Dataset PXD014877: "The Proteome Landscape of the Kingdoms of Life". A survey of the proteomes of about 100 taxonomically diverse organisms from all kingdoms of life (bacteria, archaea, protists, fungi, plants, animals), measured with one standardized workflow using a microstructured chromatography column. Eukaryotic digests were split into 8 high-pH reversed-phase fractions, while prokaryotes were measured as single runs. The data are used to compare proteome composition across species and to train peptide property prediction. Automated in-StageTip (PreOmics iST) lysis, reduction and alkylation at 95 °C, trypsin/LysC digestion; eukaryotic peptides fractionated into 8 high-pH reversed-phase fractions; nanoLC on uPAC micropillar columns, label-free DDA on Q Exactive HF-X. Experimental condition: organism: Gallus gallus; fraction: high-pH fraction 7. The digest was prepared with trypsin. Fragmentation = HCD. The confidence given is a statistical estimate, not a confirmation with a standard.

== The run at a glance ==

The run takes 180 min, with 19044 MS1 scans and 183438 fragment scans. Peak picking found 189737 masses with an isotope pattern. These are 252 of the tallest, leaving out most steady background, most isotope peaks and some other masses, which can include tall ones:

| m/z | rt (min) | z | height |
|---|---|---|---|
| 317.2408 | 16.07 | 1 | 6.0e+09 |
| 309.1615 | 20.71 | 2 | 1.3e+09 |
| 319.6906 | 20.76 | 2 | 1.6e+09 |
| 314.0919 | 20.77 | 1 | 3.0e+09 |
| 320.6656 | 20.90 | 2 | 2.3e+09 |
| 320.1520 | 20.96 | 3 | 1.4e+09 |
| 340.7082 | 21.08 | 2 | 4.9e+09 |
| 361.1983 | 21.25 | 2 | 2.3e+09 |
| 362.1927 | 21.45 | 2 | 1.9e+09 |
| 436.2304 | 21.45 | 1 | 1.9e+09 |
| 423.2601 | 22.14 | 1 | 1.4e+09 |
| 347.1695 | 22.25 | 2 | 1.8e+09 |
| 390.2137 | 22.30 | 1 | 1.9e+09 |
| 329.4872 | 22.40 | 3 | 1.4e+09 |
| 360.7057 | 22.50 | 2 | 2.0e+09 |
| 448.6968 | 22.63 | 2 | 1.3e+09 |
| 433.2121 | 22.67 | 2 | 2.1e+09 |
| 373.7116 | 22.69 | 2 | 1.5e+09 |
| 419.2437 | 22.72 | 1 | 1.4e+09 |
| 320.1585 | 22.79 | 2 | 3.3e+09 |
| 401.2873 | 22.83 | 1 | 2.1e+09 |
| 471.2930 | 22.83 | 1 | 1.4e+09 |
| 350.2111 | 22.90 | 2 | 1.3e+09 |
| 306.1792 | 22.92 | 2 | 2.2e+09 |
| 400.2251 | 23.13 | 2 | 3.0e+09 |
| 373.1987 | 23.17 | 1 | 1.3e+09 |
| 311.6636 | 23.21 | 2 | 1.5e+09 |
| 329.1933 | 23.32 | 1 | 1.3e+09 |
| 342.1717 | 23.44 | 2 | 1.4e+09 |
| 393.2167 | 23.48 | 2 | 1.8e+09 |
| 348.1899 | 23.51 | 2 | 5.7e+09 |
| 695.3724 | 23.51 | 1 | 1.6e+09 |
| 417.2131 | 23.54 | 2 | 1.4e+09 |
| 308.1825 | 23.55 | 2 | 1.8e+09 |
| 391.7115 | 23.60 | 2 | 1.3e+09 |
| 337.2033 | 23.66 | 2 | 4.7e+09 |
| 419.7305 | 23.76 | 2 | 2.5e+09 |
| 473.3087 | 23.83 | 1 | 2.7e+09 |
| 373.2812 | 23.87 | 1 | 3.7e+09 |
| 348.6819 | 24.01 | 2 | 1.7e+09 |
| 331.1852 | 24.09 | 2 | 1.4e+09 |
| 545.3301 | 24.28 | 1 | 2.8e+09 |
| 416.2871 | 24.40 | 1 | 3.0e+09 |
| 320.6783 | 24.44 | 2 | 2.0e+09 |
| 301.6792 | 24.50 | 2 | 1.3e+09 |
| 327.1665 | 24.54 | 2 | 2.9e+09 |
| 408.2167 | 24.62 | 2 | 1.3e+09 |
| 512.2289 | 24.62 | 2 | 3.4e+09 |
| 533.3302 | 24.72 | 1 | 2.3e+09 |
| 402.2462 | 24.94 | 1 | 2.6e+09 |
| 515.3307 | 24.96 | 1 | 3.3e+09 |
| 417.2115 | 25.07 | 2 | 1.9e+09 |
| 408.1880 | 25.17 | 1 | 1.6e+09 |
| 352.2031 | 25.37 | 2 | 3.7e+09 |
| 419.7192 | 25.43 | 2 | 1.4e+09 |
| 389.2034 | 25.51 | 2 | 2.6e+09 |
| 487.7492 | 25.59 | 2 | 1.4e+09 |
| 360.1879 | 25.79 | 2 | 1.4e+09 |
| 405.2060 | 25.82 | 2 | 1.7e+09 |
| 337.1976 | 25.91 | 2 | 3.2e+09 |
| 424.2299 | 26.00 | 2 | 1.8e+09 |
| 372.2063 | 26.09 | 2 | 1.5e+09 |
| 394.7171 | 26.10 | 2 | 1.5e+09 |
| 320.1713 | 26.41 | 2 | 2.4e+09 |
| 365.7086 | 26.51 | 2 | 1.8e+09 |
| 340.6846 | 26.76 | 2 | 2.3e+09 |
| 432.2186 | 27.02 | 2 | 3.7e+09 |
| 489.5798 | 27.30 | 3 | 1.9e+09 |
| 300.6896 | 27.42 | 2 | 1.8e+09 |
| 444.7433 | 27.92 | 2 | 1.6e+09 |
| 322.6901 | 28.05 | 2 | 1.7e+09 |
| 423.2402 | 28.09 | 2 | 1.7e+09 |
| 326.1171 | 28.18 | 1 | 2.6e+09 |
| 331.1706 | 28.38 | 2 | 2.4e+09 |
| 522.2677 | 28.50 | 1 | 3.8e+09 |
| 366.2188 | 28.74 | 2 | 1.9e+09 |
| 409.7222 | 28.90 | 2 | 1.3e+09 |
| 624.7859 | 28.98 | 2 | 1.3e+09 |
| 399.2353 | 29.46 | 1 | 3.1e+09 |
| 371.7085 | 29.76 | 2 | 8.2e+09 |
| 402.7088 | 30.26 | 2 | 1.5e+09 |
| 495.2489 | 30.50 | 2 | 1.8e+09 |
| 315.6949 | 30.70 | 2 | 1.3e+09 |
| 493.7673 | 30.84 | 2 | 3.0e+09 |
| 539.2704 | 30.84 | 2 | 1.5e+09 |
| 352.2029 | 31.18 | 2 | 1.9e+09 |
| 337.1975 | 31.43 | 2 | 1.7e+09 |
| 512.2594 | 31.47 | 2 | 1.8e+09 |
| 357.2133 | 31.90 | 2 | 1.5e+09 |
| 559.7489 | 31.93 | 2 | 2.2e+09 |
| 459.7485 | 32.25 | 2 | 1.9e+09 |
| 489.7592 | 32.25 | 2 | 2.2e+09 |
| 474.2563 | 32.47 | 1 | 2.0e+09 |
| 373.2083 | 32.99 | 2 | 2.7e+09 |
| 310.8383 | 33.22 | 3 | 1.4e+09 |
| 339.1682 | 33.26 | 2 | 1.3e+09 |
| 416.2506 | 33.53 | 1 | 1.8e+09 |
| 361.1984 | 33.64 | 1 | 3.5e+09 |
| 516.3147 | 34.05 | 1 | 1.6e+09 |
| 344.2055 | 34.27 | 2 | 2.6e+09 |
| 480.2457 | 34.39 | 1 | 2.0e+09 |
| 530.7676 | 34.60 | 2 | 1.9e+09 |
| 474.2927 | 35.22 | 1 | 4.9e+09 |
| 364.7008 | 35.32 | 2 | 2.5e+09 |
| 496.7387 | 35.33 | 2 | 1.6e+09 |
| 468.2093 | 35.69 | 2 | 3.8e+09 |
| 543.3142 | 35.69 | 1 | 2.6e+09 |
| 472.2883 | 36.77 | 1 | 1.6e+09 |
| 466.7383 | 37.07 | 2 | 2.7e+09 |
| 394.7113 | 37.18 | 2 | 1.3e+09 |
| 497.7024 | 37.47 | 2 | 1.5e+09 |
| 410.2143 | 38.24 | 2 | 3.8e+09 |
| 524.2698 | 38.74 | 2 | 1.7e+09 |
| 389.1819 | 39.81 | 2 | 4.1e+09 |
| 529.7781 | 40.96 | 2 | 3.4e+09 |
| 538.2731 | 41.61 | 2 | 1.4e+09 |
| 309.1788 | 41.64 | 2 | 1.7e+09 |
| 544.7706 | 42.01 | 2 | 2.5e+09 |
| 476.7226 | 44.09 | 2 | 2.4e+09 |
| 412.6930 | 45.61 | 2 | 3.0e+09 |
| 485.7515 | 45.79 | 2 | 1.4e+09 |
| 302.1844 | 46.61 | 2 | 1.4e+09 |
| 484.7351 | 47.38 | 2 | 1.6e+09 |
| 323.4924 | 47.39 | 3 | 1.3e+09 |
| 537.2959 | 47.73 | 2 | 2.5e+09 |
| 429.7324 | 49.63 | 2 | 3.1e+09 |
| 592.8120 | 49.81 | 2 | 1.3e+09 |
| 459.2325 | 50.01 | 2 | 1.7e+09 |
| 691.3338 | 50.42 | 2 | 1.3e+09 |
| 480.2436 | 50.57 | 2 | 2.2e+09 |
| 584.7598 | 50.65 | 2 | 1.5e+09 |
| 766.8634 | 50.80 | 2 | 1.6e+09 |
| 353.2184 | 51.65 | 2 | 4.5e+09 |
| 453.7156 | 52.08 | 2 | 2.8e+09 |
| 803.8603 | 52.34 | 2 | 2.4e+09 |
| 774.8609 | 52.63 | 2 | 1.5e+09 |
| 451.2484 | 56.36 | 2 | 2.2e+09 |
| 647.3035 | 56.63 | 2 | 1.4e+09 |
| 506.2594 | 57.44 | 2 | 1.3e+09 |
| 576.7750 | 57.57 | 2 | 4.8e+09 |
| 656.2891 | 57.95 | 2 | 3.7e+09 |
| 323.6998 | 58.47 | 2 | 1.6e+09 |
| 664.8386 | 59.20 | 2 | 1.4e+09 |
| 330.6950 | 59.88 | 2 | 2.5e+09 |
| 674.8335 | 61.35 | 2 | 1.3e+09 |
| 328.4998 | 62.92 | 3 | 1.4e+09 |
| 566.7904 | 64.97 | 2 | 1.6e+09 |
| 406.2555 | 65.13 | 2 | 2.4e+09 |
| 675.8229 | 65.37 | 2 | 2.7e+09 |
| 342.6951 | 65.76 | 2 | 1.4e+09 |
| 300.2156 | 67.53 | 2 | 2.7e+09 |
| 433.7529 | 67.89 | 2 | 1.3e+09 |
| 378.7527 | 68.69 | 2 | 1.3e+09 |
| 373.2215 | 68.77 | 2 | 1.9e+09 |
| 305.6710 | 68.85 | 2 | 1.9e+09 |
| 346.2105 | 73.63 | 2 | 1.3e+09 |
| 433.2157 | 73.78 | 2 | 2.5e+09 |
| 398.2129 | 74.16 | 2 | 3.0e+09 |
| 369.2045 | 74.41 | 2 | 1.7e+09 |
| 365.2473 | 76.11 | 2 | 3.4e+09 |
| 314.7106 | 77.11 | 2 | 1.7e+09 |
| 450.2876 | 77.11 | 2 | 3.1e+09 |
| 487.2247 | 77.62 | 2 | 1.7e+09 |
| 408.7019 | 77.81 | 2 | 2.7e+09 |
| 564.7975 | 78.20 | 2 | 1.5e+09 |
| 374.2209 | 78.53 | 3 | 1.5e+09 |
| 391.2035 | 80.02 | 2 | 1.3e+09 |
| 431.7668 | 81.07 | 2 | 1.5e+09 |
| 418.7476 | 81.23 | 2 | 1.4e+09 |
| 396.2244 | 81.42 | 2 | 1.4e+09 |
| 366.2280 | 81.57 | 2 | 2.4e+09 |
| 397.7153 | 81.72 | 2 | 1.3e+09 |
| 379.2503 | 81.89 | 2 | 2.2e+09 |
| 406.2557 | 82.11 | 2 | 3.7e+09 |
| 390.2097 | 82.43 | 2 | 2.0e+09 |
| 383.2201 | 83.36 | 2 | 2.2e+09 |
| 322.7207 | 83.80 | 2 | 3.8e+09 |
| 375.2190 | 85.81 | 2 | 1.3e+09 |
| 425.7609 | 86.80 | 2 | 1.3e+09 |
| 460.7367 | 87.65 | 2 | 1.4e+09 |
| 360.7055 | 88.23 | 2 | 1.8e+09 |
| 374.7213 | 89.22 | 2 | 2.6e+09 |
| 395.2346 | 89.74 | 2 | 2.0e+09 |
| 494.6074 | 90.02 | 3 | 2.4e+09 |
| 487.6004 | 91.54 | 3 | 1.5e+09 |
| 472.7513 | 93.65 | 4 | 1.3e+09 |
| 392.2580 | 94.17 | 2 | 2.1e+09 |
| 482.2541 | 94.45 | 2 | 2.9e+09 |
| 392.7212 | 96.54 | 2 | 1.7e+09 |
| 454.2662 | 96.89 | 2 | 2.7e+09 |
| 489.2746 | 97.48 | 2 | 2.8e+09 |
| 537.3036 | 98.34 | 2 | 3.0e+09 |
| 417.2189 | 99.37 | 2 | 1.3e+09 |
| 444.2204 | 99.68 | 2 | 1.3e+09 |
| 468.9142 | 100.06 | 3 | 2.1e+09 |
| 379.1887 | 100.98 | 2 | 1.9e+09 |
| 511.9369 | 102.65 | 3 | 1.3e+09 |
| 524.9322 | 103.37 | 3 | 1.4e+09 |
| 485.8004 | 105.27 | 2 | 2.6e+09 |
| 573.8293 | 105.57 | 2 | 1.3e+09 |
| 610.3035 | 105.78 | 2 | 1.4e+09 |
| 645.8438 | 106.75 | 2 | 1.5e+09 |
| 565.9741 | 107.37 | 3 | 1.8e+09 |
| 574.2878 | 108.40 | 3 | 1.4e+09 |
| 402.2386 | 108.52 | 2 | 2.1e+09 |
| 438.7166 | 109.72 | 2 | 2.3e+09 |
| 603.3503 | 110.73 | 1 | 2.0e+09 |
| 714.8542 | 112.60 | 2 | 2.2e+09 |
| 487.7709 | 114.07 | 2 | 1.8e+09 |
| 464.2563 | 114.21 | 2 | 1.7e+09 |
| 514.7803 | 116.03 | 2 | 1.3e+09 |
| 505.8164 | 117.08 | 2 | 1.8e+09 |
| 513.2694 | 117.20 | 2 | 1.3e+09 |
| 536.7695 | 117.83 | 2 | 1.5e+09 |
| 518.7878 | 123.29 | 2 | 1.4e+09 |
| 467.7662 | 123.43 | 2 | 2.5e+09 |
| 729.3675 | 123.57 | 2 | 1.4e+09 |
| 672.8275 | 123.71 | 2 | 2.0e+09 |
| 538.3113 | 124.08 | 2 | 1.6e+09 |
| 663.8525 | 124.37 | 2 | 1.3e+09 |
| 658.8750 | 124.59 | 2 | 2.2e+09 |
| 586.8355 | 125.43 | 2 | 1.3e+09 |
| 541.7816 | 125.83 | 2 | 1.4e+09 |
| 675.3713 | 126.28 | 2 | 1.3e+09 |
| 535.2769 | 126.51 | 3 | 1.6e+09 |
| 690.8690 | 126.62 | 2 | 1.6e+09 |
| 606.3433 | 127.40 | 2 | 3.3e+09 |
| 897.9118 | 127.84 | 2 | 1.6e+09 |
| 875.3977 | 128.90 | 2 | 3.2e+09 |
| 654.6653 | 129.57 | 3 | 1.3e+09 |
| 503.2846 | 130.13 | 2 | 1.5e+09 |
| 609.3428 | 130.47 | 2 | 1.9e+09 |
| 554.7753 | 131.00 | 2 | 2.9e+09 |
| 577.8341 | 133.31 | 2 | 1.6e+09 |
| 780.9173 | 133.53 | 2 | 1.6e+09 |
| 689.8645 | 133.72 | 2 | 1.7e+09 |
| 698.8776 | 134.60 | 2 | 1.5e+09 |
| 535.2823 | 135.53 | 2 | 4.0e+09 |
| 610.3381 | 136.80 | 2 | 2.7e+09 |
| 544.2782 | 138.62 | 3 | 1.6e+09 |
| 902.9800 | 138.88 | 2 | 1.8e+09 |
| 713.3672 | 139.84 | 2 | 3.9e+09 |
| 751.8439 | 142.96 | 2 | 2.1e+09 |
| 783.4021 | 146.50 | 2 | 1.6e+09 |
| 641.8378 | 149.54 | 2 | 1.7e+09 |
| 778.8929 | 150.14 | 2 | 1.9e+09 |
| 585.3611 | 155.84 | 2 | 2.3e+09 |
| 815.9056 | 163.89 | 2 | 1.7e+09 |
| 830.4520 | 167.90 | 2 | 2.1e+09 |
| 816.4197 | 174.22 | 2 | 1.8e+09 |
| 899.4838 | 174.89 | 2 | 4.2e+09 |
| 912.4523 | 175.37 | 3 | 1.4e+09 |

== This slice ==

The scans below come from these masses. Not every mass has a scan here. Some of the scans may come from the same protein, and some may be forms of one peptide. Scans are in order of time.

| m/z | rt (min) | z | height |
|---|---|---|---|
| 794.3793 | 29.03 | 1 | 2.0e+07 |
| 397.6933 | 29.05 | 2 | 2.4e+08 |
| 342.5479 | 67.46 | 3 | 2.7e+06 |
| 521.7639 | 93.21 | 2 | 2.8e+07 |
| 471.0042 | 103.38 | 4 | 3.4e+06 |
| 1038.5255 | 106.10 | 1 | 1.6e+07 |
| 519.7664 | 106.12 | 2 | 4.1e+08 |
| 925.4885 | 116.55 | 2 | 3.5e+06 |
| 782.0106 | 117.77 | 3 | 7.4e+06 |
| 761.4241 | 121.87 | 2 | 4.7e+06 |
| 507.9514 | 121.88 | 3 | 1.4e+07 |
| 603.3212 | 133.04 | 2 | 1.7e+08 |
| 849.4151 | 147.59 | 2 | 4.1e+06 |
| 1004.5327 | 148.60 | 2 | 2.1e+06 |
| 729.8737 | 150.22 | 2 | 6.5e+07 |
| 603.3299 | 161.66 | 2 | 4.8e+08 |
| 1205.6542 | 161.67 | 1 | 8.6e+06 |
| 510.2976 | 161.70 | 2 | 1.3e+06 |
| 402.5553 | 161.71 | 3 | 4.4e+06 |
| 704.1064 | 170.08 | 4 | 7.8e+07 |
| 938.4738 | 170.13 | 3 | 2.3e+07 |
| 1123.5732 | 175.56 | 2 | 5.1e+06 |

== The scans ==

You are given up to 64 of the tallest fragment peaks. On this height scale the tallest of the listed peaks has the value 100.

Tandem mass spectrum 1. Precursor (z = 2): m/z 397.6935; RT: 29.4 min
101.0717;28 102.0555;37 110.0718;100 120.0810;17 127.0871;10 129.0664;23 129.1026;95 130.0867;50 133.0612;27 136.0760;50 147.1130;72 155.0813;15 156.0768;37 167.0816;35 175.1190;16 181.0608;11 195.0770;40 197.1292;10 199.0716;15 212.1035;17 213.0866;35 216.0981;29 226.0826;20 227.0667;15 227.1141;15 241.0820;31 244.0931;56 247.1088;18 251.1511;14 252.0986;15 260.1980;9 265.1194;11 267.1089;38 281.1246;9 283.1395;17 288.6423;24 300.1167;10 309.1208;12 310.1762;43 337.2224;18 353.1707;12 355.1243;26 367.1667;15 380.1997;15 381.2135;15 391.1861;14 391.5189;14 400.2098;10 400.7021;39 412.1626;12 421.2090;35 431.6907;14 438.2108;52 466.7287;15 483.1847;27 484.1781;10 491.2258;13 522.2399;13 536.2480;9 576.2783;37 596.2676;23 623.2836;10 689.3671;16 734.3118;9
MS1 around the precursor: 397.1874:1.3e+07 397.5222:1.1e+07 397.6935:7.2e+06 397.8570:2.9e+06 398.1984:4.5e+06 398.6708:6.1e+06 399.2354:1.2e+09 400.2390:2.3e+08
Peak labels: 156.0768 (y1) | 227.1141 (y2) | 438.2108 (y4) | 244.0931 (b2) | 226.0826 (b2-H2O) | 227.0667 (b2-NH3) | 216.0981 (a2) | 283.1395 (internal PNA) | 102.0555 (Imm-E) | 110.0718 (Imm-H)
Sequence: NEIPNAH, fairly confident
From: Cystathionine beta-synthase (CBS, A0A8V0Y6C9)

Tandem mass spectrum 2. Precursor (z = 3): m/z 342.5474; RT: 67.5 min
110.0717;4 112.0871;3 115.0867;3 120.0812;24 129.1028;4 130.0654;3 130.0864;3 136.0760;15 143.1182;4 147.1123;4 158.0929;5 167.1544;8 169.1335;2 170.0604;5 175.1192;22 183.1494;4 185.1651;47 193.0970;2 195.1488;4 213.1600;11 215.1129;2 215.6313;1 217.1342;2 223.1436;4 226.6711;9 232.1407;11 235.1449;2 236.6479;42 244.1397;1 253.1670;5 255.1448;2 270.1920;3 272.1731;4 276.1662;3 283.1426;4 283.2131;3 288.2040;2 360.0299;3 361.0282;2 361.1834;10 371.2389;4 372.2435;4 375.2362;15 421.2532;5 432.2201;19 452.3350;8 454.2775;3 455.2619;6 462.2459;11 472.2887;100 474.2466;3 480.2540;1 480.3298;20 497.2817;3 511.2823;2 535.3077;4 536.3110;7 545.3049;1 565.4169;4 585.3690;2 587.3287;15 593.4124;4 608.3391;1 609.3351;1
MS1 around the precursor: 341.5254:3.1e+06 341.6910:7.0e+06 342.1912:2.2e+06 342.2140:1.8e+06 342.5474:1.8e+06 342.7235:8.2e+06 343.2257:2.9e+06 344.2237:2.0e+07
Peak labels: 175.1192 (y1) | 232.1407 (y2) | 361.1834 (y3) | 432.2201 (y4) | 545.3049 (y5) | 270.1920 (b2) | 480.3298 (b4) | 593.4124 (b5) | 158.0929 (y1-NH3) | 215.1129 (y2-NH3) | 253.1670 (b2-NH3) | 288.2040 (b5-H2O²⁺) | 452.3350 (a4) | 565.4169 (a5) | 112.0871 (Imm-R-NH3)
Sequence: LRPLLAEGR via the M+1 peak, confident
From: Proteasome activator complex subunit 1 (PSME1, A0A8V0XHF1)

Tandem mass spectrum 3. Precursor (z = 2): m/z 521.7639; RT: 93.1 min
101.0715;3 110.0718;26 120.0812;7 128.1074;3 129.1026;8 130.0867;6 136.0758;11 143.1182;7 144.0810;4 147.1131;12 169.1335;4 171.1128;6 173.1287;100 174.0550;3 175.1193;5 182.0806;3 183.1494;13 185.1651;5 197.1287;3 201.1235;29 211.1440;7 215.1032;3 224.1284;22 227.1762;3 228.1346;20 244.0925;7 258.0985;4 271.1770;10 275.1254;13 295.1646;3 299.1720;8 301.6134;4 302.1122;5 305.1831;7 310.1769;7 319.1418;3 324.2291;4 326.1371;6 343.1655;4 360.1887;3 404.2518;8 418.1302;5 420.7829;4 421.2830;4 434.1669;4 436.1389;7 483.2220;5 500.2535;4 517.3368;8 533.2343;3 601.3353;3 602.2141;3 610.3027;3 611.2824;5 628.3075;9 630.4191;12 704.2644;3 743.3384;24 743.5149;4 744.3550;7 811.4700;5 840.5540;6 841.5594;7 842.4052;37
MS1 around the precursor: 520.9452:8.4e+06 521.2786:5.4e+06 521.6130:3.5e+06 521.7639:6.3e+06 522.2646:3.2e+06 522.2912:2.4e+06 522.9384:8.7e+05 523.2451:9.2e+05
Peak labels: 147.1131 (y1) | 310.1769 (y2) | 500.2535 (y3) | 628.3075 (y4) | 743.3384 (y5) | 842.4052 (y6) | 201.1235 (b2) | 129.1026 (y1-H2O) | 130.0867 (y1-NH3) | 483.2220 (y3-NH3) | 610.3027 (y4-H2O) | 611.2824 (y4-NH3) | 173.1287 (a2) | 215.1032 (internal VD) | 244.0925 (internal DQ) | 319.1418 (internal QW(kyn)) | 434.1669 (internal DQW(kyn)) | 533.2343 (internal VDQW(kyn)) | 101.0715 (Imm-Q) | 136.0758 (Imm-Y)
Sequence: SLVDQW(kyn)YK, fairly confident
From: Cystathionine beta-synthase (CBS, A0A8V0Y6C9)

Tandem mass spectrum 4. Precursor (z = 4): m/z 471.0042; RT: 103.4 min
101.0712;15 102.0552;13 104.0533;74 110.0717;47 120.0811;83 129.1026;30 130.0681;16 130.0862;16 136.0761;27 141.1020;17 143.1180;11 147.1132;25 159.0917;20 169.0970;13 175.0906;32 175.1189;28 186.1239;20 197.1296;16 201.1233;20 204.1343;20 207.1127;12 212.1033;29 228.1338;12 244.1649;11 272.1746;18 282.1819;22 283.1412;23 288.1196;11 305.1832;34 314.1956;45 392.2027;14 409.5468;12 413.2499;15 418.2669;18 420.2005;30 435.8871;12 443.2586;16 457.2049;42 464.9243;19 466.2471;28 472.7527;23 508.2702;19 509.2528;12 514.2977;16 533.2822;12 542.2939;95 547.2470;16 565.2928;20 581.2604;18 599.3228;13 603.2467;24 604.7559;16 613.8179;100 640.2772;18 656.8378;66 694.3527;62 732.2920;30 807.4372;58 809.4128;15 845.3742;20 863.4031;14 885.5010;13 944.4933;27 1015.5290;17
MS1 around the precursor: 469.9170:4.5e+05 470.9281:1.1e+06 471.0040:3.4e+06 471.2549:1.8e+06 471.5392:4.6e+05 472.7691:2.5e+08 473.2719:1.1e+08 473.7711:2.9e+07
Peak labels: 175.1189 (y1) | 466.2471 (y3) | 581.2604 (y4) | 694.3527 (y5) | 807.4372 (y6) | 944.4933 (y7) | 472.7527 (y7²⁺) | 1015.5290 (y8) | 508.2702 (y8²⁺) | 565.2928 (y9²⁺) | 613.8179 (y10²⁺) | 409.5468 (y10³⁺) | 413.2499 (b3) | 542.2939 (b4) | 282.1819 (b2-NH3) | 141.1020 (b2-H2O²⁺) | 514.2977 (a4) | 283.1412 (internal PNA) | 420.2005 (internal PNAH) | 533.2822 (internal PNAHI) | 101.0712 (Imm-Q) | 102.0552 (Imm-E) | 110.0717 (Imm-H) | 136.0761 (Imm-Y)
Sequence: LK(cam)NEIPNAHILDQYR, tentative; (cam)-LKNEIPNAHILDQYR, doubtful
From: Cystathionine beta-synthase (CBS, A0A8V0Y6C9), if the peptide is right

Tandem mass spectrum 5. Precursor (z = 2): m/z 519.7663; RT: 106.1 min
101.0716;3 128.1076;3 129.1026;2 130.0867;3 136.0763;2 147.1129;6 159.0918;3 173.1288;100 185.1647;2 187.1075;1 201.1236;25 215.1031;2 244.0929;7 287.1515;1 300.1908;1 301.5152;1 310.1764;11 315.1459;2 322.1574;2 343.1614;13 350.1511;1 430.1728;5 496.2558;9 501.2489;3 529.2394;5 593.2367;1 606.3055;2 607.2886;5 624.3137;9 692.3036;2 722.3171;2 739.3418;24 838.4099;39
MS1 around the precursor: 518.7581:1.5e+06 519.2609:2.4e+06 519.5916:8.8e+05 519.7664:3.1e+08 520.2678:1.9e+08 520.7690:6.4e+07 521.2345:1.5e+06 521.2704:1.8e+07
Against scan 3, this peptide measures about 4.00 Da lighter. Shared peaks include that scan's b2, y1 and y2. Shifted by that mass: scan 3's y3 to 496.2558, y4 to 624.3137, y5 to 739.3418, y6 to 838.4099.
Peak labels: 147.1129 (y1) | 310.1764 (y2) | 496.2558 (y3) | 624.3137 (y4) | 739.3418 (y5) | 838.4099 (y6) | 201.1236 (b2) | 300.1908 (b3) | 129.1026 (y1-H2O) | 130.0867 (y1-NH3) | 606.3055 (y4-H2O) | 607.2886 (y4-NH3) | 722.3171 (y5-NH3) | 173.1288 (a2) | 187.1075 (internal VD-CO) | 215.1031 (internal VD) | 244.0929 (internal DQ) | 287.1515 (internal QW-CO) | 315.1459 (internal QW) | 322.1574 (internal WY-CO) | 343.1614 (internal VDQ) | 350.1511 (internal WY) | 430.1728 (internal DQW) | 529.2394 (internal VDQW) | 593.2367 (internal DQWY) | 101.0716 (Imm-Q) | 136.0763 (Imm-Y) | 159.0918 (Imm-W)
Sequence: SLVDQWYK, confident
From: Cystathionine beta-synthase (CBS, A0A8V0Y6C9)

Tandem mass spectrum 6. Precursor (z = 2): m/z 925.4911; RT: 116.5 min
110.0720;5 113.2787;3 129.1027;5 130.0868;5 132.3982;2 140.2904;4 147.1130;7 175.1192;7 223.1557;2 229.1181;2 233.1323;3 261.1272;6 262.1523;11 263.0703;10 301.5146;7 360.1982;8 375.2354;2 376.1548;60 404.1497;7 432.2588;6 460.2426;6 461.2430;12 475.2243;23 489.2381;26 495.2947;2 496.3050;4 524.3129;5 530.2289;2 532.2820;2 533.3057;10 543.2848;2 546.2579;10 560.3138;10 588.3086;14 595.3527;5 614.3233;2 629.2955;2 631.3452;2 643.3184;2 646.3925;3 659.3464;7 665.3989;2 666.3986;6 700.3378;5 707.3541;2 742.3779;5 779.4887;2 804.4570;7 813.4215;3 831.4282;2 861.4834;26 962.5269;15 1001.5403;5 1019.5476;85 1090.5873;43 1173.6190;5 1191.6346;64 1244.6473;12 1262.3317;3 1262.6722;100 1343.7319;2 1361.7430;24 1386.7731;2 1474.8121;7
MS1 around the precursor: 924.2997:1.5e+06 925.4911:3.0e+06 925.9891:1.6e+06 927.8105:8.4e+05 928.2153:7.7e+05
Peak labels: 175.1192 (y1) | 262.1523 (y2) | 375.2354 (y3) | 432.2588 (y4) | 533.3057 (y5) | 646.3925 (y6) | 804.4570 (y8) | 861.4834 (y9) | 962.5269 (y10) | 1019.5476 (y11) | 1090.5873 (y12) | 1191.6346 (y13) | 1262.6722 (y14) | 1361.7430 (y15) | 1474.8121 (y16) | 229.1181 (b2) | 376.1548 (b3) | 489.2381 (b4) | 588.3086 (b5) | 659.3464 (b6) | 831.4282 (b8) | 1001.5403 (y11-H2O) | 1173.6190 (y13-H2O) | 1244.6473 (y14-H2O) | 1343.7319 (y15-H2O) | 524.3129 (b5-CH4SO) | 742.3779 (b7-H2O) | 813.4215 (b8-H2O) | 461.2430 (a4) | 560.3138 (a5) | 631.3452 (a6) | 233.1323 (internal M(ox)L-CO) | 261.1272 (internal M(ox)L) | 263.0703 (internal DM(ox)) | 360.1982 (internal M(ox)LV) | 475.2243 (internal DM(ox)LV)
Sequence: IDM(ox)LVATAGTGGTITGISR, confident
From: Cystathionine beta-synthase (CBS, A0A8V0Y6C9)

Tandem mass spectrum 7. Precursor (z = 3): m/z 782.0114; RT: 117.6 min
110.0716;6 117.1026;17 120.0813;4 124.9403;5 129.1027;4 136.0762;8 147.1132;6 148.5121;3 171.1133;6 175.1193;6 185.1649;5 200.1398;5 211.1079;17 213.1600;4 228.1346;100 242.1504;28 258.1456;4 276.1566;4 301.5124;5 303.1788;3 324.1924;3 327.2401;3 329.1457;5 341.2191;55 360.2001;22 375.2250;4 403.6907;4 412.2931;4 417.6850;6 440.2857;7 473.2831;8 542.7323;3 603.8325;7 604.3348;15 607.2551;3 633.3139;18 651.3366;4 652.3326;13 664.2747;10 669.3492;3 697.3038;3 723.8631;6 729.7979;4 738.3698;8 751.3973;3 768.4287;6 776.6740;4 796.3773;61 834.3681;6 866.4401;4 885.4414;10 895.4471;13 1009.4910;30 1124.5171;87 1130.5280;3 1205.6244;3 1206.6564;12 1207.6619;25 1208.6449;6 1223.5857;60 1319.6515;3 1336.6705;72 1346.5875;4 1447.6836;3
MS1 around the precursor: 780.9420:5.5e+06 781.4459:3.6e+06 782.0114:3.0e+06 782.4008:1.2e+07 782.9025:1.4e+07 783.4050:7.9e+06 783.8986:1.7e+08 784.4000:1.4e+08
Peak labels: 147.1132 (y1) | 276.1566 (y2) | 375.2250 (y3) | 651.3366 (y5) | 738.3698 (y6) | 885.4414 (y7) | 1130.5280 (y9) | 1346.5875 (y11) | 129.1027 (y1-H2O) | 258.1456 (y2-H2O) | 110.0716 (Imm-H) | 120.0813 (Imm-F) | 136.0762 (Imm-Y)
Sequence: TSGHWEHYSENMFSFEVEK, fairly confident
From: Threonine--tRNA ligase 1, cytoplasmic (TARS1, Q3ZBV8, Bos taurus)

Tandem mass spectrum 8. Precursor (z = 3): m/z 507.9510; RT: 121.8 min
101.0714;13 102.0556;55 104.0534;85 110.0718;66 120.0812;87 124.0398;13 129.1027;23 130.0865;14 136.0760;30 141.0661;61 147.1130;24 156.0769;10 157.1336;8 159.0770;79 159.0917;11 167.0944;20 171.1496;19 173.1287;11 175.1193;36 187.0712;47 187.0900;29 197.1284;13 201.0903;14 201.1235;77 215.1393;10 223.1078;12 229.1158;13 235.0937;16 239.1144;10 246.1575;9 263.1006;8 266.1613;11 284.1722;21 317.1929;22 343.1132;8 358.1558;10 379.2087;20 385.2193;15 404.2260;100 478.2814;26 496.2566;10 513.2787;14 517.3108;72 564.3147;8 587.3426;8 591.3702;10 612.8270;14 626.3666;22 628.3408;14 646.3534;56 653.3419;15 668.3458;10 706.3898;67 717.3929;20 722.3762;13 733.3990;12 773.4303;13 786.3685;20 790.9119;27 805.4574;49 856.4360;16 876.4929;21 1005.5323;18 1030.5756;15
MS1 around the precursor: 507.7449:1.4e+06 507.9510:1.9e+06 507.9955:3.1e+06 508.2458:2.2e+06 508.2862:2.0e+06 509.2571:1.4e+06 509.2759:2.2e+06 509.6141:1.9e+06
Peak labels: 175.1193 (y1) | 246.1575 (y2) | 317.1929 (y3) | 404.2260 (y4) | 517.3108 (y5) | 646.3534 (y6) | 717.3929 (y7) | 379.2087 (b4) | 478.2814 (b5) | 591.3702 (b6) | 706.3898 (b7) | 805.4574 (b8) | 876.4929 (b9) | 1005.5323 (b10) | 628.3408 (y6-H2O) | 102.0556 (Imm-E) | 110.0718 (Imm-H)
Sequence: AAVHVLDVAELSAAR, confident
From: Proteasome activator complex subunit 1 (PSME1, A0A8V0XHF1)

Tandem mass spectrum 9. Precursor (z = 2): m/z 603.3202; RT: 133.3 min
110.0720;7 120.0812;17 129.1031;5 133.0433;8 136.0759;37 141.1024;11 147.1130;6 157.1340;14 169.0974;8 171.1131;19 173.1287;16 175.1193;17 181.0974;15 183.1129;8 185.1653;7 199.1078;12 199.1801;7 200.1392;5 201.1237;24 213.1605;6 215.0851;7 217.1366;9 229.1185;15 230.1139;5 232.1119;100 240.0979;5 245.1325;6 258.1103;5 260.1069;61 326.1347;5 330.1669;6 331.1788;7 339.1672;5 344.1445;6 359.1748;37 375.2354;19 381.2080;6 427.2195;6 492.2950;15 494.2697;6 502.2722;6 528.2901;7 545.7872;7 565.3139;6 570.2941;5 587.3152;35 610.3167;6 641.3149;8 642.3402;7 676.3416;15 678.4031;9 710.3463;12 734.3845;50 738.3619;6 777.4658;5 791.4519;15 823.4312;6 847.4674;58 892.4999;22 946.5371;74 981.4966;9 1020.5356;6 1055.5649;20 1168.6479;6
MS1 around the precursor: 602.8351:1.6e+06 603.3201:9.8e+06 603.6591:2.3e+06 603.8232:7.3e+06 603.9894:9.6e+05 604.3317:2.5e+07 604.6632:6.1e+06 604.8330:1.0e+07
Peak labels: 175.1193 (y1) | 375.2354 (y3) | 587.3152 (y5) | 734.3845 (y6) | 847.4674 (y7) | 946.5371 (y8) | 260.1069 (b2) | 359.1748 (b3) | 570.2941 (y5-NH3) | 133.0433 (a1) | 232.1119 (a2) | 331.1788 (a3) | 173.1287 (internal SI-CO) | 183.1129 (internal SI-H2O) | 185.1653 (internal VI-CO) | 201.1237 (internal SI) | 213.1605 (internal VI) | 120.0812 (Imm-F)
Sequence: C(cam)VVIFPDSIR, confident
From: Cystathionine beta-synthase (CBS, A0A8V0Y6C9)

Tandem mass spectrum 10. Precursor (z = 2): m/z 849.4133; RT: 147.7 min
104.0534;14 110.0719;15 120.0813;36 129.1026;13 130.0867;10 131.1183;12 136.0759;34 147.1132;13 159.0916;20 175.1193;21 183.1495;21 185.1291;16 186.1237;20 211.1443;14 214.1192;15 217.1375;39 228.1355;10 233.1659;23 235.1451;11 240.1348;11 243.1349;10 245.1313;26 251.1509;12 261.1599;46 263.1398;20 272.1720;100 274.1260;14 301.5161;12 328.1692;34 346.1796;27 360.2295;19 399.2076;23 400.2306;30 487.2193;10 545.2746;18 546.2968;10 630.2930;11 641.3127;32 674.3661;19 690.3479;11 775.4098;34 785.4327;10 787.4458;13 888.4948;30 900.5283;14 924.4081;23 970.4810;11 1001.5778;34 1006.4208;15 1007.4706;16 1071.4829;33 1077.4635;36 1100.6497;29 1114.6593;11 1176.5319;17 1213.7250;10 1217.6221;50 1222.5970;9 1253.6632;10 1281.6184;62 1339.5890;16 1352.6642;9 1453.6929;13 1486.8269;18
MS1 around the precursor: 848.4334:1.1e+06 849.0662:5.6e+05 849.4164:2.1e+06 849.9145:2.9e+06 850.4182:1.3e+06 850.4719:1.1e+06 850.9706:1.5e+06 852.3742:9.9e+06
Peak labels: 175.1193 (y1) | 546.2968 (y4) | 690.3479 (y6) | 924.4081 (y8) | 1071.4829 (y9) | 1281.6184 (y11) | 641.3127 (y11²⁺) | 1352.6642 (y12) | 1453.6929 (y13) | 245.1313 (b2) | 346.1796 (b3) | 1217.6221 (y11-CH4SO) | 328.1692 (b3-H2O) | 399.2076 (b4-H2O) | 217.1375 (a2) | 104.0534 (Imm-M) | 120.0813 (Imm-F)
Sequence: MLTAPIFSM(ox)GSEELR, confident
From: Proteasome activator complex subunit 1 (PSME1, A0A8V0XHF1)

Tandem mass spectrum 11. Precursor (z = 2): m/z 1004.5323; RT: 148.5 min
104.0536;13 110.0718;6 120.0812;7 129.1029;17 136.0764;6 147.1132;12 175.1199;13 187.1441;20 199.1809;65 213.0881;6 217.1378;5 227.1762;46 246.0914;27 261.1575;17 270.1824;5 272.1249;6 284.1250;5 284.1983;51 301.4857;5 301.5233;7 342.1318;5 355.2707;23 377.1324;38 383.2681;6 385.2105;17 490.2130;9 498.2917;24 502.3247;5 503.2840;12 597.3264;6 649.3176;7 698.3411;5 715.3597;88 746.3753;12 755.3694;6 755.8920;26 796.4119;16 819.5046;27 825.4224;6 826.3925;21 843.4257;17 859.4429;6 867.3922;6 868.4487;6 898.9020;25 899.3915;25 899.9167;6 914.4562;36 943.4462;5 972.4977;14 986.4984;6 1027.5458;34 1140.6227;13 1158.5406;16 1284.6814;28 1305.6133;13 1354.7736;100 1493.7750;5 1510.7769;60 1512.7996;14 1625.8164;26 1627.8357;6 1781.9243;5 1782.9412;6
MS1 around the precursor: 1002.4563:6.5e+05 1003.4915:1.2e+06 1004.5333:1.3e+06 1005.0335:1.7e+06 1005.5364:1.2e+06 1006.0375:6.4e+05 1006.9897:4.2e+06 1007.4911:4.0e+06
Peak labels: 147.1132 (y1) | 261.1575 (y2) | 503.2840 (y4) | 715.3597 (y6) | 843.4257 (y7) | 914.4562 (y8) | 1027.5458 (y9) | 1140.6227 (y10) | 1284.6814 (y12) | 1510.7769 (y14) | 755.8920 (y14²⁺) | 1625.8164 (y15) | 1781.9243 (y17) | 227.1762 (b2) | 284.1983 (b3) | 383.2681 (b4) | 498.2917 (b5) | 868.4487 (b9) | 129.1029 (y1-H2O) | 698.3411 (y6-NH3) | 825.4224 (y7-H2O) | 826.3925 (y7-NH3) | 1493.7750 (y14-NH3) | 199.1809 (a2) | 355.2707 (a4) | 213.0881 (internal DP) | 270.1824 (internal IGV) | 272.1249 (internal GVD) | 284.1250 (internal PEG) | 342.1318 (internal DPE) | 385.2105 (internal IGVD) | 597.3264 (internal PEGSIL) | 1782.9412 (y17 isotope)
Sequence: IIGVDPEGSILAQPDELNK, confident
From: Cystathionine beta-synthase (CBS, A0A8V0Y6C9)

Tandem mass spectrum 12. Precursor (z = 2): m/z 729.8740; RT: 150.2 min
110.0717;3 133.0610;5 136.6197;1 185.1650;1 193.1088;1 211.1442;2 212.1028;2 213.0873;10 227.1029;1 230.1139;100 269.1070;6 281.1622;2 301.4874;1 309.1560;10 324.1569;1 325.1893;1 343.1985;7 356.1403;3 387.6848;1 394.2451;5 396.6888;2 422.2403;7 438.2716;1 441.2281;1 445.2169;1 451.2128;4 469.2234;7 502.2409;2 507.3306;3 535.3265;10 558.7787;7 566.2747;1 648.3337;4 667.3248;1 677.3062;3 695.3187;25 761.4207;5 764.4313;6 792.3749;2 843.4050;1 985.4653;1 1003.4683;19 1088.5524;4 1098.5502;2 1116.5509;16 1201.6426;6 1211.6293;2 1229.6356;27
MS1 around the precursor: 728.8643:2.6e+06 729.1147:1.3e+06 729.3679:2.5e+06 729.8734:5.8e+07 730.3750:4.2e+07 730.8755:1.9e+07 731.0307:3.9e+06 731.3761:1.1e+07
Peak labels: 133.0610 (y1) | 230.1139 (y2) | 343.1985 (y3) | 764.4313 (y7) | 269.1070 (b2) | 356.1403 (b3) | 469.2234 (b4) | 566.2747 (b5) | 695.3187 (b6) | 792.3749 (b7) | 396.6888 (b7²⁺) | 445.2169 (b8²⁺) | 1003.4683 (b9) | 502.2409 (b9²⁺) | 1116.5509 (b10) | 558.7787 (b10²⁺) | 1229.6356 (b11) | 212.1028 (y2-H2O) | 213.0873 (y2-NH3) | 325.1893 (y3-H2O) | 438.2716 (y4-H2O) | 451.2128 (b4-H2O) | 677.3062 (b6-H2O) | 387.6848 (b7-H2O²⁺) | 985.4653 (b9-H2O) | 1098.5502 (b10-H2O) | 1211.6293 (b11-H2O) | 441.2281 (a4) | 667.3248 (a6) | 1088.5524 (a10) | 1201.6426 (a11) | 211.1442 (internal LP) | 227.1029 (internal PE) | 309.1560 (internal PPN) | 324.1569 (internal PEP) | 422.2403 (internal PPNI) | 535.3265 (internal PPNIL) | 648.3337 (internal PEPPNI) | 110.0717 (Imm-H)
Sequence: HMSLPEPPNILPN, confident
From: Cystathionine beta-synthase (CBS, A0A8V0Y6C9)

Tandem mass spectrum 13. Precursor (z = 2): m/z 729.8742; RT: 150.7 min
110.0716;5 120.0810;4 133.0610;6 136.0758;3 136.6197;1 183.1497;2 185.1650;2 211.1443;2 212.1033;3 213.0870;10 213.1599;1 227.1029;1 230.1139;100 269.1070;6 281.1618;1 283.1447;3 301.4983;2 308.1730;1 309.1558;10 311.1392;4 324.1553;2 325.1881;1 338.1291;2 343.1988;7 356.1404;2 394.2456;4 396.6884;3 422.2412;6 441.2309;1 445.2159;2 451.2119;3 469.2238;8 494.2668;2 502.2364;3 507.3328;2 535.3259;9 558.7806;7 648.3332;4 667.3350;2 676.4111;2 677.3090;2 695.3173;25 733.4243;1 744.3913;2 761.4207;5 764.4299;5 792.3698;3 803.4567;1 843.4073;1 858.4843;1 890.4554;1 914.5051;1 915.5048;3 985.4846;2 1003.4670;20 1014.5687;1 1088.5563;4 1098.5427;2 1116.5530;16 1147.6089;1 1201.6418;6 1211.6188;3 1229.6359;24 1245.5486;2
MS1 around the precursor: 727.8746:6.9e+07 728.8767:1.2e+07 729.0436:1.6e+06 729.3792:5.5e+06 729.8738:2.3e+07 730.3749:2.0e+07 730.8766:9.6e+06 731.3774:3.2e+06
Same precursor as scan 12. Recurring here: that scan's b9²⁺, b10, b10²⁺, b11, y1, y2, y3 and y7.
Peak labels: 133.0610 (y1) | 230.1139 (y2) | 343.1988 (y3) | 764.4299 (y7) | 269.1070 (b2) | 356.1404 (b3) | 469.2238 (b4) | 695.3173 (b6) | 792.3698 (b7) | 396.6884 (b7²⁺) | 445.2159 (b8²⁺) | 1003.4670 (b9) | 502.2364 (b9²⁺) | 1116.5530 (b10) | 558.7806 (b10²⁺) | 1229.6359 (b11) | 212.1033 (y2-H2O) | 213.0870 (y2-NH3) | 325.1881 (y3-H2O) | 338.1291 (b3-H2O) | 451.2119 (b4-H2O) | 677.3090 (b6-H2O) | 1098.5427 (b10-H2O) | 1211.6188 (b11-H2O) | 441.2309 (a4) | 1088.5563 (a10) | 1201.6418 (a11) | 183.1497 (internal LP-CO) | 211.1443 (internal LP) | 227.1029 (internal PE) | 309.1558 (internal PPN) | 324.1553 (internal PEP) | 422.2412 (internal PPNI) | 535.3259 (internal PPNIL) | 648.3332 (internal PEPPNI) | 110.0716 (Imm-H)
Sequence: HMSLPEPPNILPN, confident
From: Cystathionine beta-synthase (CBS, A0A8V0Y6C9)

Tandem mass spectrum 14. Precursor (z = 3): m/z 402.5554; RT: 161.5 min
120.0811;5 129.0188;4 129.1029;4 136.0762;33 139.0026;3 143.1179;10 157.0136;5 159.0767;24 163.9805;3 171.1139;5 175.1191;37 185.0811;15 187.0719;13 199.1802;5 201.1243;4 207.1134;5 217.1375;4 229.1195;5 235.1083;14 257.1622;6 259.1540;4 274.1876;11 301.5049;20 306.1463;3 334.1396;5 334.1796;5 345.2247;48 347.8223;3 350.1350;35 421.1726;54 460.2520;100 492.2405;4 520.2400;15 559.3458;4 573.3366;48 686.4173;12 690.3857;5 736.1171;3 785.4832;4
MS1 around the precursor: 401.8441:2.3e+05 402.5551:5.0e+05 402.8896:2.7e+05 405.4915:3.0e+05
Peak labels: 175.1191 (y1) | 274.1876 (y2) | 345.2247 (y3) | 460.2520 (y4) | 573.3366 (y5) | 686.4173 (y6) | 785.4832 (y7) | 187.0719 (b2) | 350.1350 (b3) | 421.1726 (b4) | 520.2400 (b5) | 257.1622 (y2-NH3) | 159.0767 (a2) | 143.1179 (internal AV-CO) | 171.1139 (internal AV) | 201.1243 (internal LD-CO) | 207.1134 (internal AY-CO) | 229.1195 (internal LD) | 235.1083 (internal AY) | 306.1463 (internal AYA) | 136.0762 (Imm-Y)
Sequence: DAYAVLLDAVR, confident
From: Proteasome activator complex subunit 1 (PSME1, A0A8V0XHF1)

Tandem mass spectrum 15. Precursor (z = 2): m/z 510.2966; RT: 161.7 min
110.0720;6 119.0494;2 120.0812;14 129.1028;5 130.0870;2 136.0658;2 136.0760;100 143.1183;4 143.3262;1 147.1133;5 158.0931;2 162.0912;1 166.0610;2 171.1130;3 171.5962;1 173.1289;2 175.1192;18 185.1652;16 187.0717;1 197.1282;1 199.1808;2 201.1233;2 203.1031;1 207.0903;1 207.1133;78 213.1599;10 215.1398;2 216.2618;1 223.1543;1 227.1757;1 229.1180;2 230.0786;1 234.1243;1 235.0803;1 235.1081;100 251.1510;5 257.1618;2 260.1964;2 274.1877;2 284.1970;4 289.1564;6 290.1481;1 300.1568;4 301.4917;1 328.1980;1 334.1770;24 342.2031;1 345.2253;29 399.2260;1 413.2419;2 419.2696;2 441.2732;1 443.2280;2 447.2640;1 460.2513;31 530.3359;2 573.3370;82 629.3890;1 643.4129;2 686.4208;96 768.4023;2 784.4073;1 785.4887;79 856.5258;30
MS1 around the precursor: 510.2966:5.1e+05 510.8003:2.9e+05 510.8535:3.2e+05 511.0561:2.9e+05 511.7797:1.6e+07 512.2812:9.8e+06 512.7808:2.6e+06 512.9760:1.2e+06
Compared with scan 14, this peptide measures about 186.07 Da lighter. The two peak together, so the shorter may have broken off the longer in the ion source. Recurring here: scan 14's y1, y2, y3, y4, y5, y6 and y7. Moved by the same mass: that scan's b4 to 235.1081 (b2 here), b5 to 334.1770 (b3 here).
Peak labels: 175.1192 (y1) | 274.1877 (y2) | 345.2253 (y3) | 460.2513 (y4) | 573.3370 (y5) | 686.4208 (y6) | 785.4887 (y7) | 856.5258 (y8) | 235.1081 (b2) | 334.1770 (b3) | 447.2640 (b4) | 158.0931 (y1-NH3) | 257.1618 (y2-NH3) | 328.1980 (y3-NH3) | 443.2280 (y4-NH3) | 207.1133 (a2) | 143.1183 (internal AV-CO) | 171.1130 (internal AV) | 185.1652 (internal VL-CO) | 187.0717 (internal DA) | 199.1808 (internal LL-CO) | 201.1233 (internal LD-CO) | 213.1599 (internal VL) | 227.1757 (internal LL) | 229.1180 (internal LD) | 284.1970 (internal AVL) | 300.1568 (internal LDA) | 342.2031 (internal LLD) | 399.2260 (internal LDAV) | 413.2419 (internal LLDA) | 441.2732 (internal VLLD) | 136.0760 (Imm-Y)
Sequence: YAVLLDAVR, confident
From: Proteasome activator complex subunit 1 (PSME1, A0A8V0XHF1)

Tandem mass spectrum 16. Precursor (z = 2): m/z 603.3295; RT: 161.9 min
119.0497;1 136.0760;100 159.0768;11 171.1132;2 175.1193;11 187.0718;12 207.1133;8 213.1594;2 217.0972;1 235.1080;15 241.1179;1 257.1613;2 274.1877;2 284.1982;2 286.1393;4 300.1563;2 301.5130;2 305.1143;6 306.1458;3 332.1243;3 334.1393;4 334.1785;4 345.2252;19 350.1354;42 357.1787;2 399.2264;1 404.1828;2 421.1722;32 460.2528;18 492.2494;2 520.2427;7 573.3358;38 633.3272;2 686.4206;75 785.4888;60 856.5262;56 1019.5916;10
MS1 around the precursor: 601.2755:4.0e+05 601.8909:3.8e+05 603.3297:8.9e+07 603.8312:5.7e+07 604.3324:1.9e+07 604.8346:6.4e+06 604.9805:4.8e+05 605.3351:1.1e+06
Same neutral mass as scan 14, in a different charge state and at about the same time. The peaks in common include scan 14's b5, y1, y2, y3, y4, y5, y6 and y7.
Peak labels: 175.1193 (y1) | 274.1877 (y2) | 345.2252 (y3) | 460.2528 (y4) | 573.3358 (y5) | 686.4206 (y6) | 785.4888 (y7) | 856.5262 (y8) | 1019.5916 (y9) | 187.0718 (b2) | 350.1354 (b3) | 421.1722 (b4) | 520.2427 (b5) | 633.3272 (b6) | 257.1613 (y2-NH3) | 332.1243 (b3-H2O) | 159.0768 (a2) | 492.2494 (a5) | 171.1132 (internal AV) | 207.1133 (internal AY-CO) | 213.1594 (internal VL) | 235.1080 (internal AY) | 284.1982 (internal AVL) | 286.1393 (internal DAV) | 300.1563 (internal LDA) | 306.1458 (internal AYA) | 334.1785 (internal YAV) | 399.2264 (internal LDAV) | 136.0760 (Imm-Y)
Sequence: DAYAVLLDAVR, confident
From: Proteasome activator complex subunit 1 (PSME1, A0A8V0XHF1)

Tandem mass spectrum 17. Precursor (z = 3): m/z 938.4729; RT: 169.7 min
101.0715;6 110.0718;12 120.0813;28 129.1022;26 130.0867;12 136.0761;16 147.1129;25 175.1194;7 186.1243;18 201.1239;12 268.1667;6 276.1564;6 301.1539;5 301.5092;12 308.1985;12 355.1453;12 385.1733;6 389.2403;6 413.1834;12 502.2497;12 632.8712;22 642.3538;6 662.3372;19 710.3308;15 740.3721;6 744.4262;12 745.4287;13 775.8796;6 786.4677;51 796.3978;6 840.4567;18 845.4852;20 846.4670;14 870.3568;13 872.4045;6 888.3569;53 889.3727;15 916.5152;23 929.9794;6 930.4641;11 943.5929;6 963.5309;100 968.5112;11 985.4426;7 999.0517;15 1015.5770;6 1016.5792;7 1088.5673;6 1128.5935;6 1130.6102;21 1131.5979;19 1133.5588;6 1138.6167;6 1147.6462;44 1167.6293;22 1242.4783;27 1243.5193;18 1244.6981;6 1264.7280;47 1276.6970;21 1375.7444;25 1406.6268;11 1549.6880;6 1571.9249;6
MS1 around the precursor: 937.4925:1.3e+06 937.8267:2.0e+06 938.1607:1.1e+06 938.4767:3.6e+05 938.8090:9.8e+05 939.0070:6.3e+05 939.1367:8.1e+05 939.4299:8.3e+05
Peak labels: 147.1129 (y1) | 276.1564 (y2) | 389.2403 (y3) | 943.5929 (y9) | 1264.7280 (y12) | 632.8712 (y12²⁺) | 1571.9249 (y15) | 786.4677 (y15²⁺) | 963.5309 (y18²⁺) | 999.0517 (y19²⁺) | 186.1243 (b2) | 301.1539 (b3) | 888.3569 (b8) | 1549.6880 (b14) | 129.1022 (y1-H2O) | 130.0867 (y1-NH3) | 870.3568 (b8-H2O) | 201.1239 (internal SI) | 308.1985 (internal PPI) | 355.1453 (internal PPC(cam)) | 662.3372 (internal PPC(cam)PPI) | 110.0718 (Imm-H)
Sequence: GKDEEEEAPPC(cam)PPIPSHGSILALLEK, fairly confident
From: Proteasome activator complex subunit 1 (PSME1, A0A8V0XHF1)

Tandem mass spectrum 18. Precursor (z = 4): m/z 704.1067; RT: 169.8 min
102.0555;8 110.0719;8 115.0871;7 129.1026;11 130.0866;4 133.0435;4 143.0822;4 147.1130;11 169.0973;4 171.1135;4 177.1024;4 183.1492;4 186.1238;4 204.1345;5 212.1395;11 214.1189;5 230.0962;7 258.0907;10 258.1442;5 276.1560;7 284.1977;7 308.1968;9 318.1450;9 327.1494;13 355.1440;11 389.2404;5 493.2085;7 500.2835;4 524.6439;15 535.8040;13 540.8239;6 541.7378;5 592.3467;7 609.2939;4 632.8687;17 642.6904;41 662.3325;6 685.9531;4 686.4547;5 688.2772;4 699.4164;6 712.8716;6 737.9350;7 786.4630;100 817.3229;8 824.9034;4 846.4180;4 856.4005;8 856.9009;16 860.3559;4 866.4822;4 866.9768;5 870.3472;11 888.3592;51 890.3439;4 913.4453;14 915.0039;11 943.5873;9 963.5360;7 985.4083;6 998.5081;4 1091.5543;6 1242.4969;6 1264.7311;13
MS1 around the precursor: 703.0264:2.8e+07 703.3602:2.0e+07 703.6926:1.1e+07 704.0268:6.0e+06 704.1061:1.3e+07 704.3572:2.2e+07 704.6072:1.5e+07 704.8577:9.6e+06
The same neutral mass as scan 17, in a different charge state and at about the same time. Recurring here: scan 17's y1, y2, y3, y9, y12, y12²⁺, y15²⁺ and y18²⁺.
Peak labels: 147.1130 (y1) | 276.1560 (y2) | 389.2404 (y3) | 686.4547 (y6) | 943.5873 (y9) | 540.8239 (y10²⁺) | 1264.7311 (y12) | 632.8687 (y12²⁺) | 737.9350 (y14²⁺) | 786.4630 (y15²⁺) | 524.6439 (y15³⁺) | 866.4822 (y16²⁺) | 915.0039 (y17²⁺) | 963.5360 (y18²⁺) | 642.6904 (y18³⁺) | 186.1238 (b2) | 688.2772 (b6) | 817.3229 (b7) | 888.3592 (b8) | 985.4083 (b9) | 493.2085 (b9²⁺) | 541.7378 (b10²⁺) | 1242.4969 (b11) | 129.1026 (y1-H2O) | 130.0866 (y1-NH3) | 258.1442 (y2-H2O) | 169.0973 (b2-NH3) | 870.3472 (b8-H2O) | 230.0962 (internal PC(cam)-CO) | 258.0907 (internal PC(cam)) | 308.1968 (internal PPI) | 355.1440 (internal PPC(cam)) | 662.3325 (internal PPC(cam)PPI) | 102.0555 (Imm-E) | 110.0719 (Imm-H) | 133.0435 (Imm-C(cam)) | 866.9768 (y16²⁺ isotope)
Sequence: GKDEEEEAPPC(cam)PPIPSHGSILALLEK, confident
From: Proteasome activator complex subunit 1 (PSME1, A0A8V0XHF1)

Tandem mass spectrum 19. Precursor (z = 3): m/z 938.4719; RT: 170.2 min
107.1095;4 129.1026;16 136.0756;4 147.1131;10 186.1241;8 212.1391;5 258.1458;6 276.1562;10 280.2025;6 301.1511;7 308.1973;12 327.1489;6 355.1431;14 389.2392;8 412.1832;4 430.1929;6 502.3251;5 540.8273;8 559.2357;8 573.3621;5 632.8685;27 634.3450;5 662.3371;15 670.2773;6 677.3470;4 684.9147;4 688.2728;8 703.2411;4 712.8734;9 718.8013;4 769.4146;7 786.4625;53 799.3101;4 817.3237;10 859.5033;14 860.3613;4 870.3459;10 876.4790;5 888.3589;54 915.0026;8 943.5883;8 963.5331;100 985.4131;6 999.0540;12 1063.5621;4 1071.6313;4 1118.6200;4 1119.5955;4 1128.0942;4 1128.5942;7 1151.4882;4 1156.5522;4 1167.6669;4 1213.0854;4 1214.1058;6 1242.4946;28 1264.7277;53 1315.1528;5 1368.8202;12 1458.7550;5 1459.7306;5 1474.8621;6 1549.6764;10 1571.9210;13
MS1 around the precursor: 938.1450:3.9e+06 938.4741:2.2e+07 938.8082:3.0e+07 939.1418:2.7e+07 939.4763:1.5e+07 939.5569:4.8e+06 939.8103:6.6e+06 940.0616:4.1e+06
Same precursor as scan 17. Recurring here: scan 17's y3, y9, y12, y12²⁺, y15, y15²⁺, y18²⁺ and y19²⁺.
Peak labels: 147.1131 (y1) | 276.1562 (y2) | 389.2392 (y3) | 502.3251 (y4) | 573.3621 (y5) | 943.5883 (y9) | 540.8273 (y10²⁺) | 1167.6669 (y11) | 1264.7277 (y12) | 632.8685 (y12²⁺) | 1474.8621 (y14) | 1571.9210 (y15) | 786.4625 (y15²⁺) | 915.0026 (y17²⁺) | 963.5331 (y18²⁺) | 999.0540 (y19²⁺) | 1063.5621 (y20²⁺) | 1128.0942 (y21²⁺) | 186.1241 (b2) | 301.1511 (b3) | 430.1929 (b4) | 559.2357 (b5) | 688.2728 (b6) | 817.3237 (b7) | 888.3589 (b8) | 985.4131 (b9) | 1242.4946 (b11) | 670.2773 (b12²⁺) | 718.8013 (b13²⁺) | 1549.6764 (b14) | 1156.5522 (b22²⁺) | 1213.0854 (b23²⁺) | 129.1026 (y1-H2O) | 258.1458 (y2-H2O) | 412.1832 (b4-H2O) | 799.3101 (b7-H2O) | 870.3459 (b8-H2O) | 860.3613 (a8) | 308.1973 (internal PPI) | 355.1431 (internal PPC(cam)) | 662.3371 (internal PPC(cam)PPI) | 1128.5942 (y21²⁺ isotope)
Sequence: GKDEEEEAPPC(cam)PPIPSHGSILALLEK, confident
From: Proteasome activator complex subunit 1 (PSME1, A0A8V0XHF1)

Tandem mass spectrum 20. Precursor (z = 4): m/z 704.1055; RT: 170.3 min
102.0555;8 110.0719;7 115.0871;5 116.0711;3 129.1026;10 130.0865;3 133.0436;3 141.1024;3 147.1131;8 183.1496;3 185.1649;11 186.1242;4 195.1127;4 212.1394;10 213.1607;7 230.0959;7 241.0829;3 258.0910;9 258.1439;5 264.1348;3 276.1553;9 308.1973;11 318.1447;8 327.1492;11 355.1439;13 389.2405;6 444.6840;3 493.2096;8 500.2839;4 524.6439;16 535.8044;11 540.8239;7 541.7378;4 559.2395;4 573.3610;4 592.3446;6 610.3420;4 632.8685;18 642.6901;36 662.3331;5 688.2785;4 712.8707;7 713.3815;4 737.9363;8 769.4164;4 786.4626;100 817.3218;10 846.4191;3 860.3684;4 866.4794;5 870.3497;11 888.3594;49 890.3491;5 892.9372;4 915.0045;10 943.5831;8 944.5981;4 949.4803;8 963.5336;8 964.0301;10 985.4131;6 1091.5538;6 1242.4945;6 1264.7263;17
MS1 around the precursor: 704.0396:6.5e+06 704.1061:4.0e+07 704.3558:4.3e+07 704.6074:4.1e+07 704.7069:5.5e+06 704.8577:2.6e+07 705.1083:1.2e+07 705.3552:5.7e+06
The same neutral mass as scan 19, in a different charge state and at about the same time. Recurring here: scan 19's y5, y9, y10²⁺, y12, y12²⁺, y15²⁺, y17²⁺ and y18²⁺.
Peak labels: 147.1131 (y1) | 276.1553 (y2) | 389.2405 (y3) | 573.3610 (y5) | 943.5831 (y9) | 540.8239 (y10²⁺) | 1264.7263 (y12) | 632.8685 (y12²⁺) | 737.9363 (y14²⁺) | 786.4626 (y15²⁺) | 524.6439 (y15³⁺) | 866.4794 (y16²⁺) | 915.0045 (y17²⁺) | 610.3420 (y17³⁺) | 963.5336 (y18²⁺) | 642.6901 (y18³⁺) | 186.1242 (b2) | 559.2395 (b5) | 688.2785 (b6) | 817.3218 (b7) | 888.3594 (b8) | 444.6840 (b8²⁺) | 985.4131 (b9) | 493.2096 (b9²⁺) | 541.7378 (b10²⁺) | 1242.4945 (b11) | 129.1026 (y1-H2O) | 130.0865 (y1-NH3) | 258.1439 (y2-H2O) | 870.3497 (b8-H2O) | 860.3684 (a8) | 195.1127 (internal PP) | 230.0959 (internal PC(cam)-CO) | 258.0910 (internal PC(cam)) | 308.1973 (internal PPI) | 355.1439 (internal PPC(cam)) | 662.3331 (internal PPC(cam)PPI) | 102.0555 (Imm-E) | 110.0719 (Imm-H) | 133.0436 (Imm-C(cam)) | 964.0301 (y18²⁺ isotope)
Sequence: GKDEEEEAPPC(cam)PPIPSHGSILALLEK, confident
From: Proteasome activator complex subunit 1 (PSME1, A0A8V0XHF1)

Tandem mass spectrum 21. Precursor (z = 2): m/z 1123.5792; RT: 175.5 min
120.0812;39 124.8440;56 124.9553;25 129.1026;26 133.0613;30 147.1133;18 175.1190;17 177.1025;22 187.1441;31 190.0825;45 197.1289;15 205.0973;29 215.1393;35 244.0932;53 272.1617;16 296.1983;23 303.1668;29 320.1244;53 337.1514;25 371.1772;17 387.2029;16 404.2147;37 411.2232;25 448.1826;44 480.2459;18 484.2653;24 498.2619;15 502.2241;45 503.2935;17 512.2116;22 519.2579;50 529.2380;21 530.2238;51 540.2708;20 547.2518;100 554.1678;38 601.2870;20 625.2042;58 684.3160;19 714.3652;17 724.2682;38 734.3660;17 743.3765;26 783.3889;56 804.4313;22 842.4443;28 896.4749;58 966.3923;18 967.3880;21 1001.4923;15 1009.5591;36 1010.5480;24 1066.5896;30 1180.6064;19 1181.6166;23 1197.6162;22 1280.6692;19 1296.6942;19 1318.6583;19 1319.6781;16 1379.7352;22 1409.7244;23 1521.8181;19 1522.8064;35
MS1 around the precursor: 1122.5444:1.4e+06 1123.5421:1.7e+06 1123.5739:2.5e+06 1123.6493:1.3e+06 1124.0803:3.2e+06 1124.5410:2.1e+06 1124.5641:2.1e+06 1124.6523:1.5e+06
Peak labels: 133.0613 (y1) | 190.0825 (y2) | 303.1668 (y3) | 404.2147 (y4) | 804.4313 (y8) | 205.0973 (b2) | 320.1244 (b3) | 448.1826 (b4) | 547.2518 (b5) | 743.3765 (b7) | 842.4443 (b8) | 529.2380 (b5-H2O) | 530.2238 (b5-NH3) | 177.1025 (a2) | 519.2579 (a5) | 272.1617 (internal TLG) | 296.1983 (internal VPV) | 411.2232 (internal PVVD) | 540.2708 (internal PVVDE) | 120.0812 (Imm-F)
Sequence: GFDQVPVVDESGVILGMVTLGN, fairly confident
From: Cystathionine beta-synthase (CBS, A0A8V0Y6C9)

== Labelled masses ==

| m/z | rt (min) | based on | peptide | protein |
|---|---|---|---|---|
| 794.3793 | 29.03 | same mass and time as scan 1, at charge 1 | NEIPNAH | CBS |
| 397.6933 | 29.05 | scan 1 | NEIPNAH | CBS |
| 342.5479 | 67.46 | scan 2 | LRPLLAEGR via the M+1 peak | PSME1 |
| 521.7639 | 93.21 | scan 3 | SLVDQW(kyn)YK | CBS |
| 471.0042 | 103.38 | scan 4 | LK(cam)NEIPNAHILDQYR (uncertain) | CBS, if the peptide is right |
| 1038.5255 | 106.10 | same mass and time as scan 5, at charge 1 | SLVDQWYK | CBS |
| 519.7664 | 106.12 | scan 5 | SLVDQWYK | CBS |
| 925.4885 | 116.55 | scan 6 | IDM(ox)LVATAGTGGTITGISR | CBS |
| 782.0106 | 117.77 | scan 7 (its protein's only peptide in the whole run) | TSGHWEHYSENMFSFEVEK | TARS1 (rests on one peptide) |
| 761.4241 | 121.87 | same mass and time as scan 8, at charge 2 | AAVHVLDVAELSAAR | PSME1 |
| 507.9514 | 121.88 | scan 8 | AAVHVLDVAELSAAR | PSME1 |
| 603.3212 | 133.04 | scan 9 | C(cam)VVIFPDSIR | CBS |
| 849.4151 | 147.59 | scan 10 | MLTAPIFSM(ox)GSEELR | PSME1 |
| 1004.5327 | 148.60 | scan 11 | IIGVDPEGSILAQPDELNK | CBS |
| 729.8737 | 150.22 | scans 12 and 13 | HMSLPEPPNILPN | CBS |
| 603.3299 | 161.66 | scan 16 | DAYAVLLDAVR | PSME1 |
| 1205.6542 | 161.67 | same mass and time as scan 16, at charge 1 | DAYAVLLDAVR | PSME1 |
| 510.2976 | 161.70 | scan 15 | YAVLLDAVR | PSME1 |
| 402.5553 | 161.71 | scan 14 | DAYAVLLDAVR | PSME1 |
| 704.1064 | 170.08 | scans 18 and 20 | GKDEEEEAPPC(cam)PPIPSHGSILALLEK | PSME1 |
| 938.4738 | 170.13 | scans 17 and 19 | GKDEEEEAPPC(cam)PPIPSHGSILALLEK | PSME1 |
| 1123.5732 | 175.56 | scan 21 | GFDQVPVVDESGVILGMVTLGN | CBS |

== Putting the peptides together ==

- Scans 1, 3, 5, 6, 9, 11, 12, 13 and 21: 7 peptides of Cystathionine beta-synthase (CBS, A0A8V0Y6C9). These scans cover residues 95-107, 240-246, 276-294, 305-323, 346-353, 398-407 and 469-490 of its 580 residues. Scan 4 may belong here too.
- Scans 2, 8, 10, 14, 15, 16, 17, 18, 19 and 20: 6 peptides of Proteasome activator complex subunit 1 (PSME1, A0A8V0XHF1). These scans cover residues 74-88, 105-139, 213-227 and 235-245 of its 263 residues.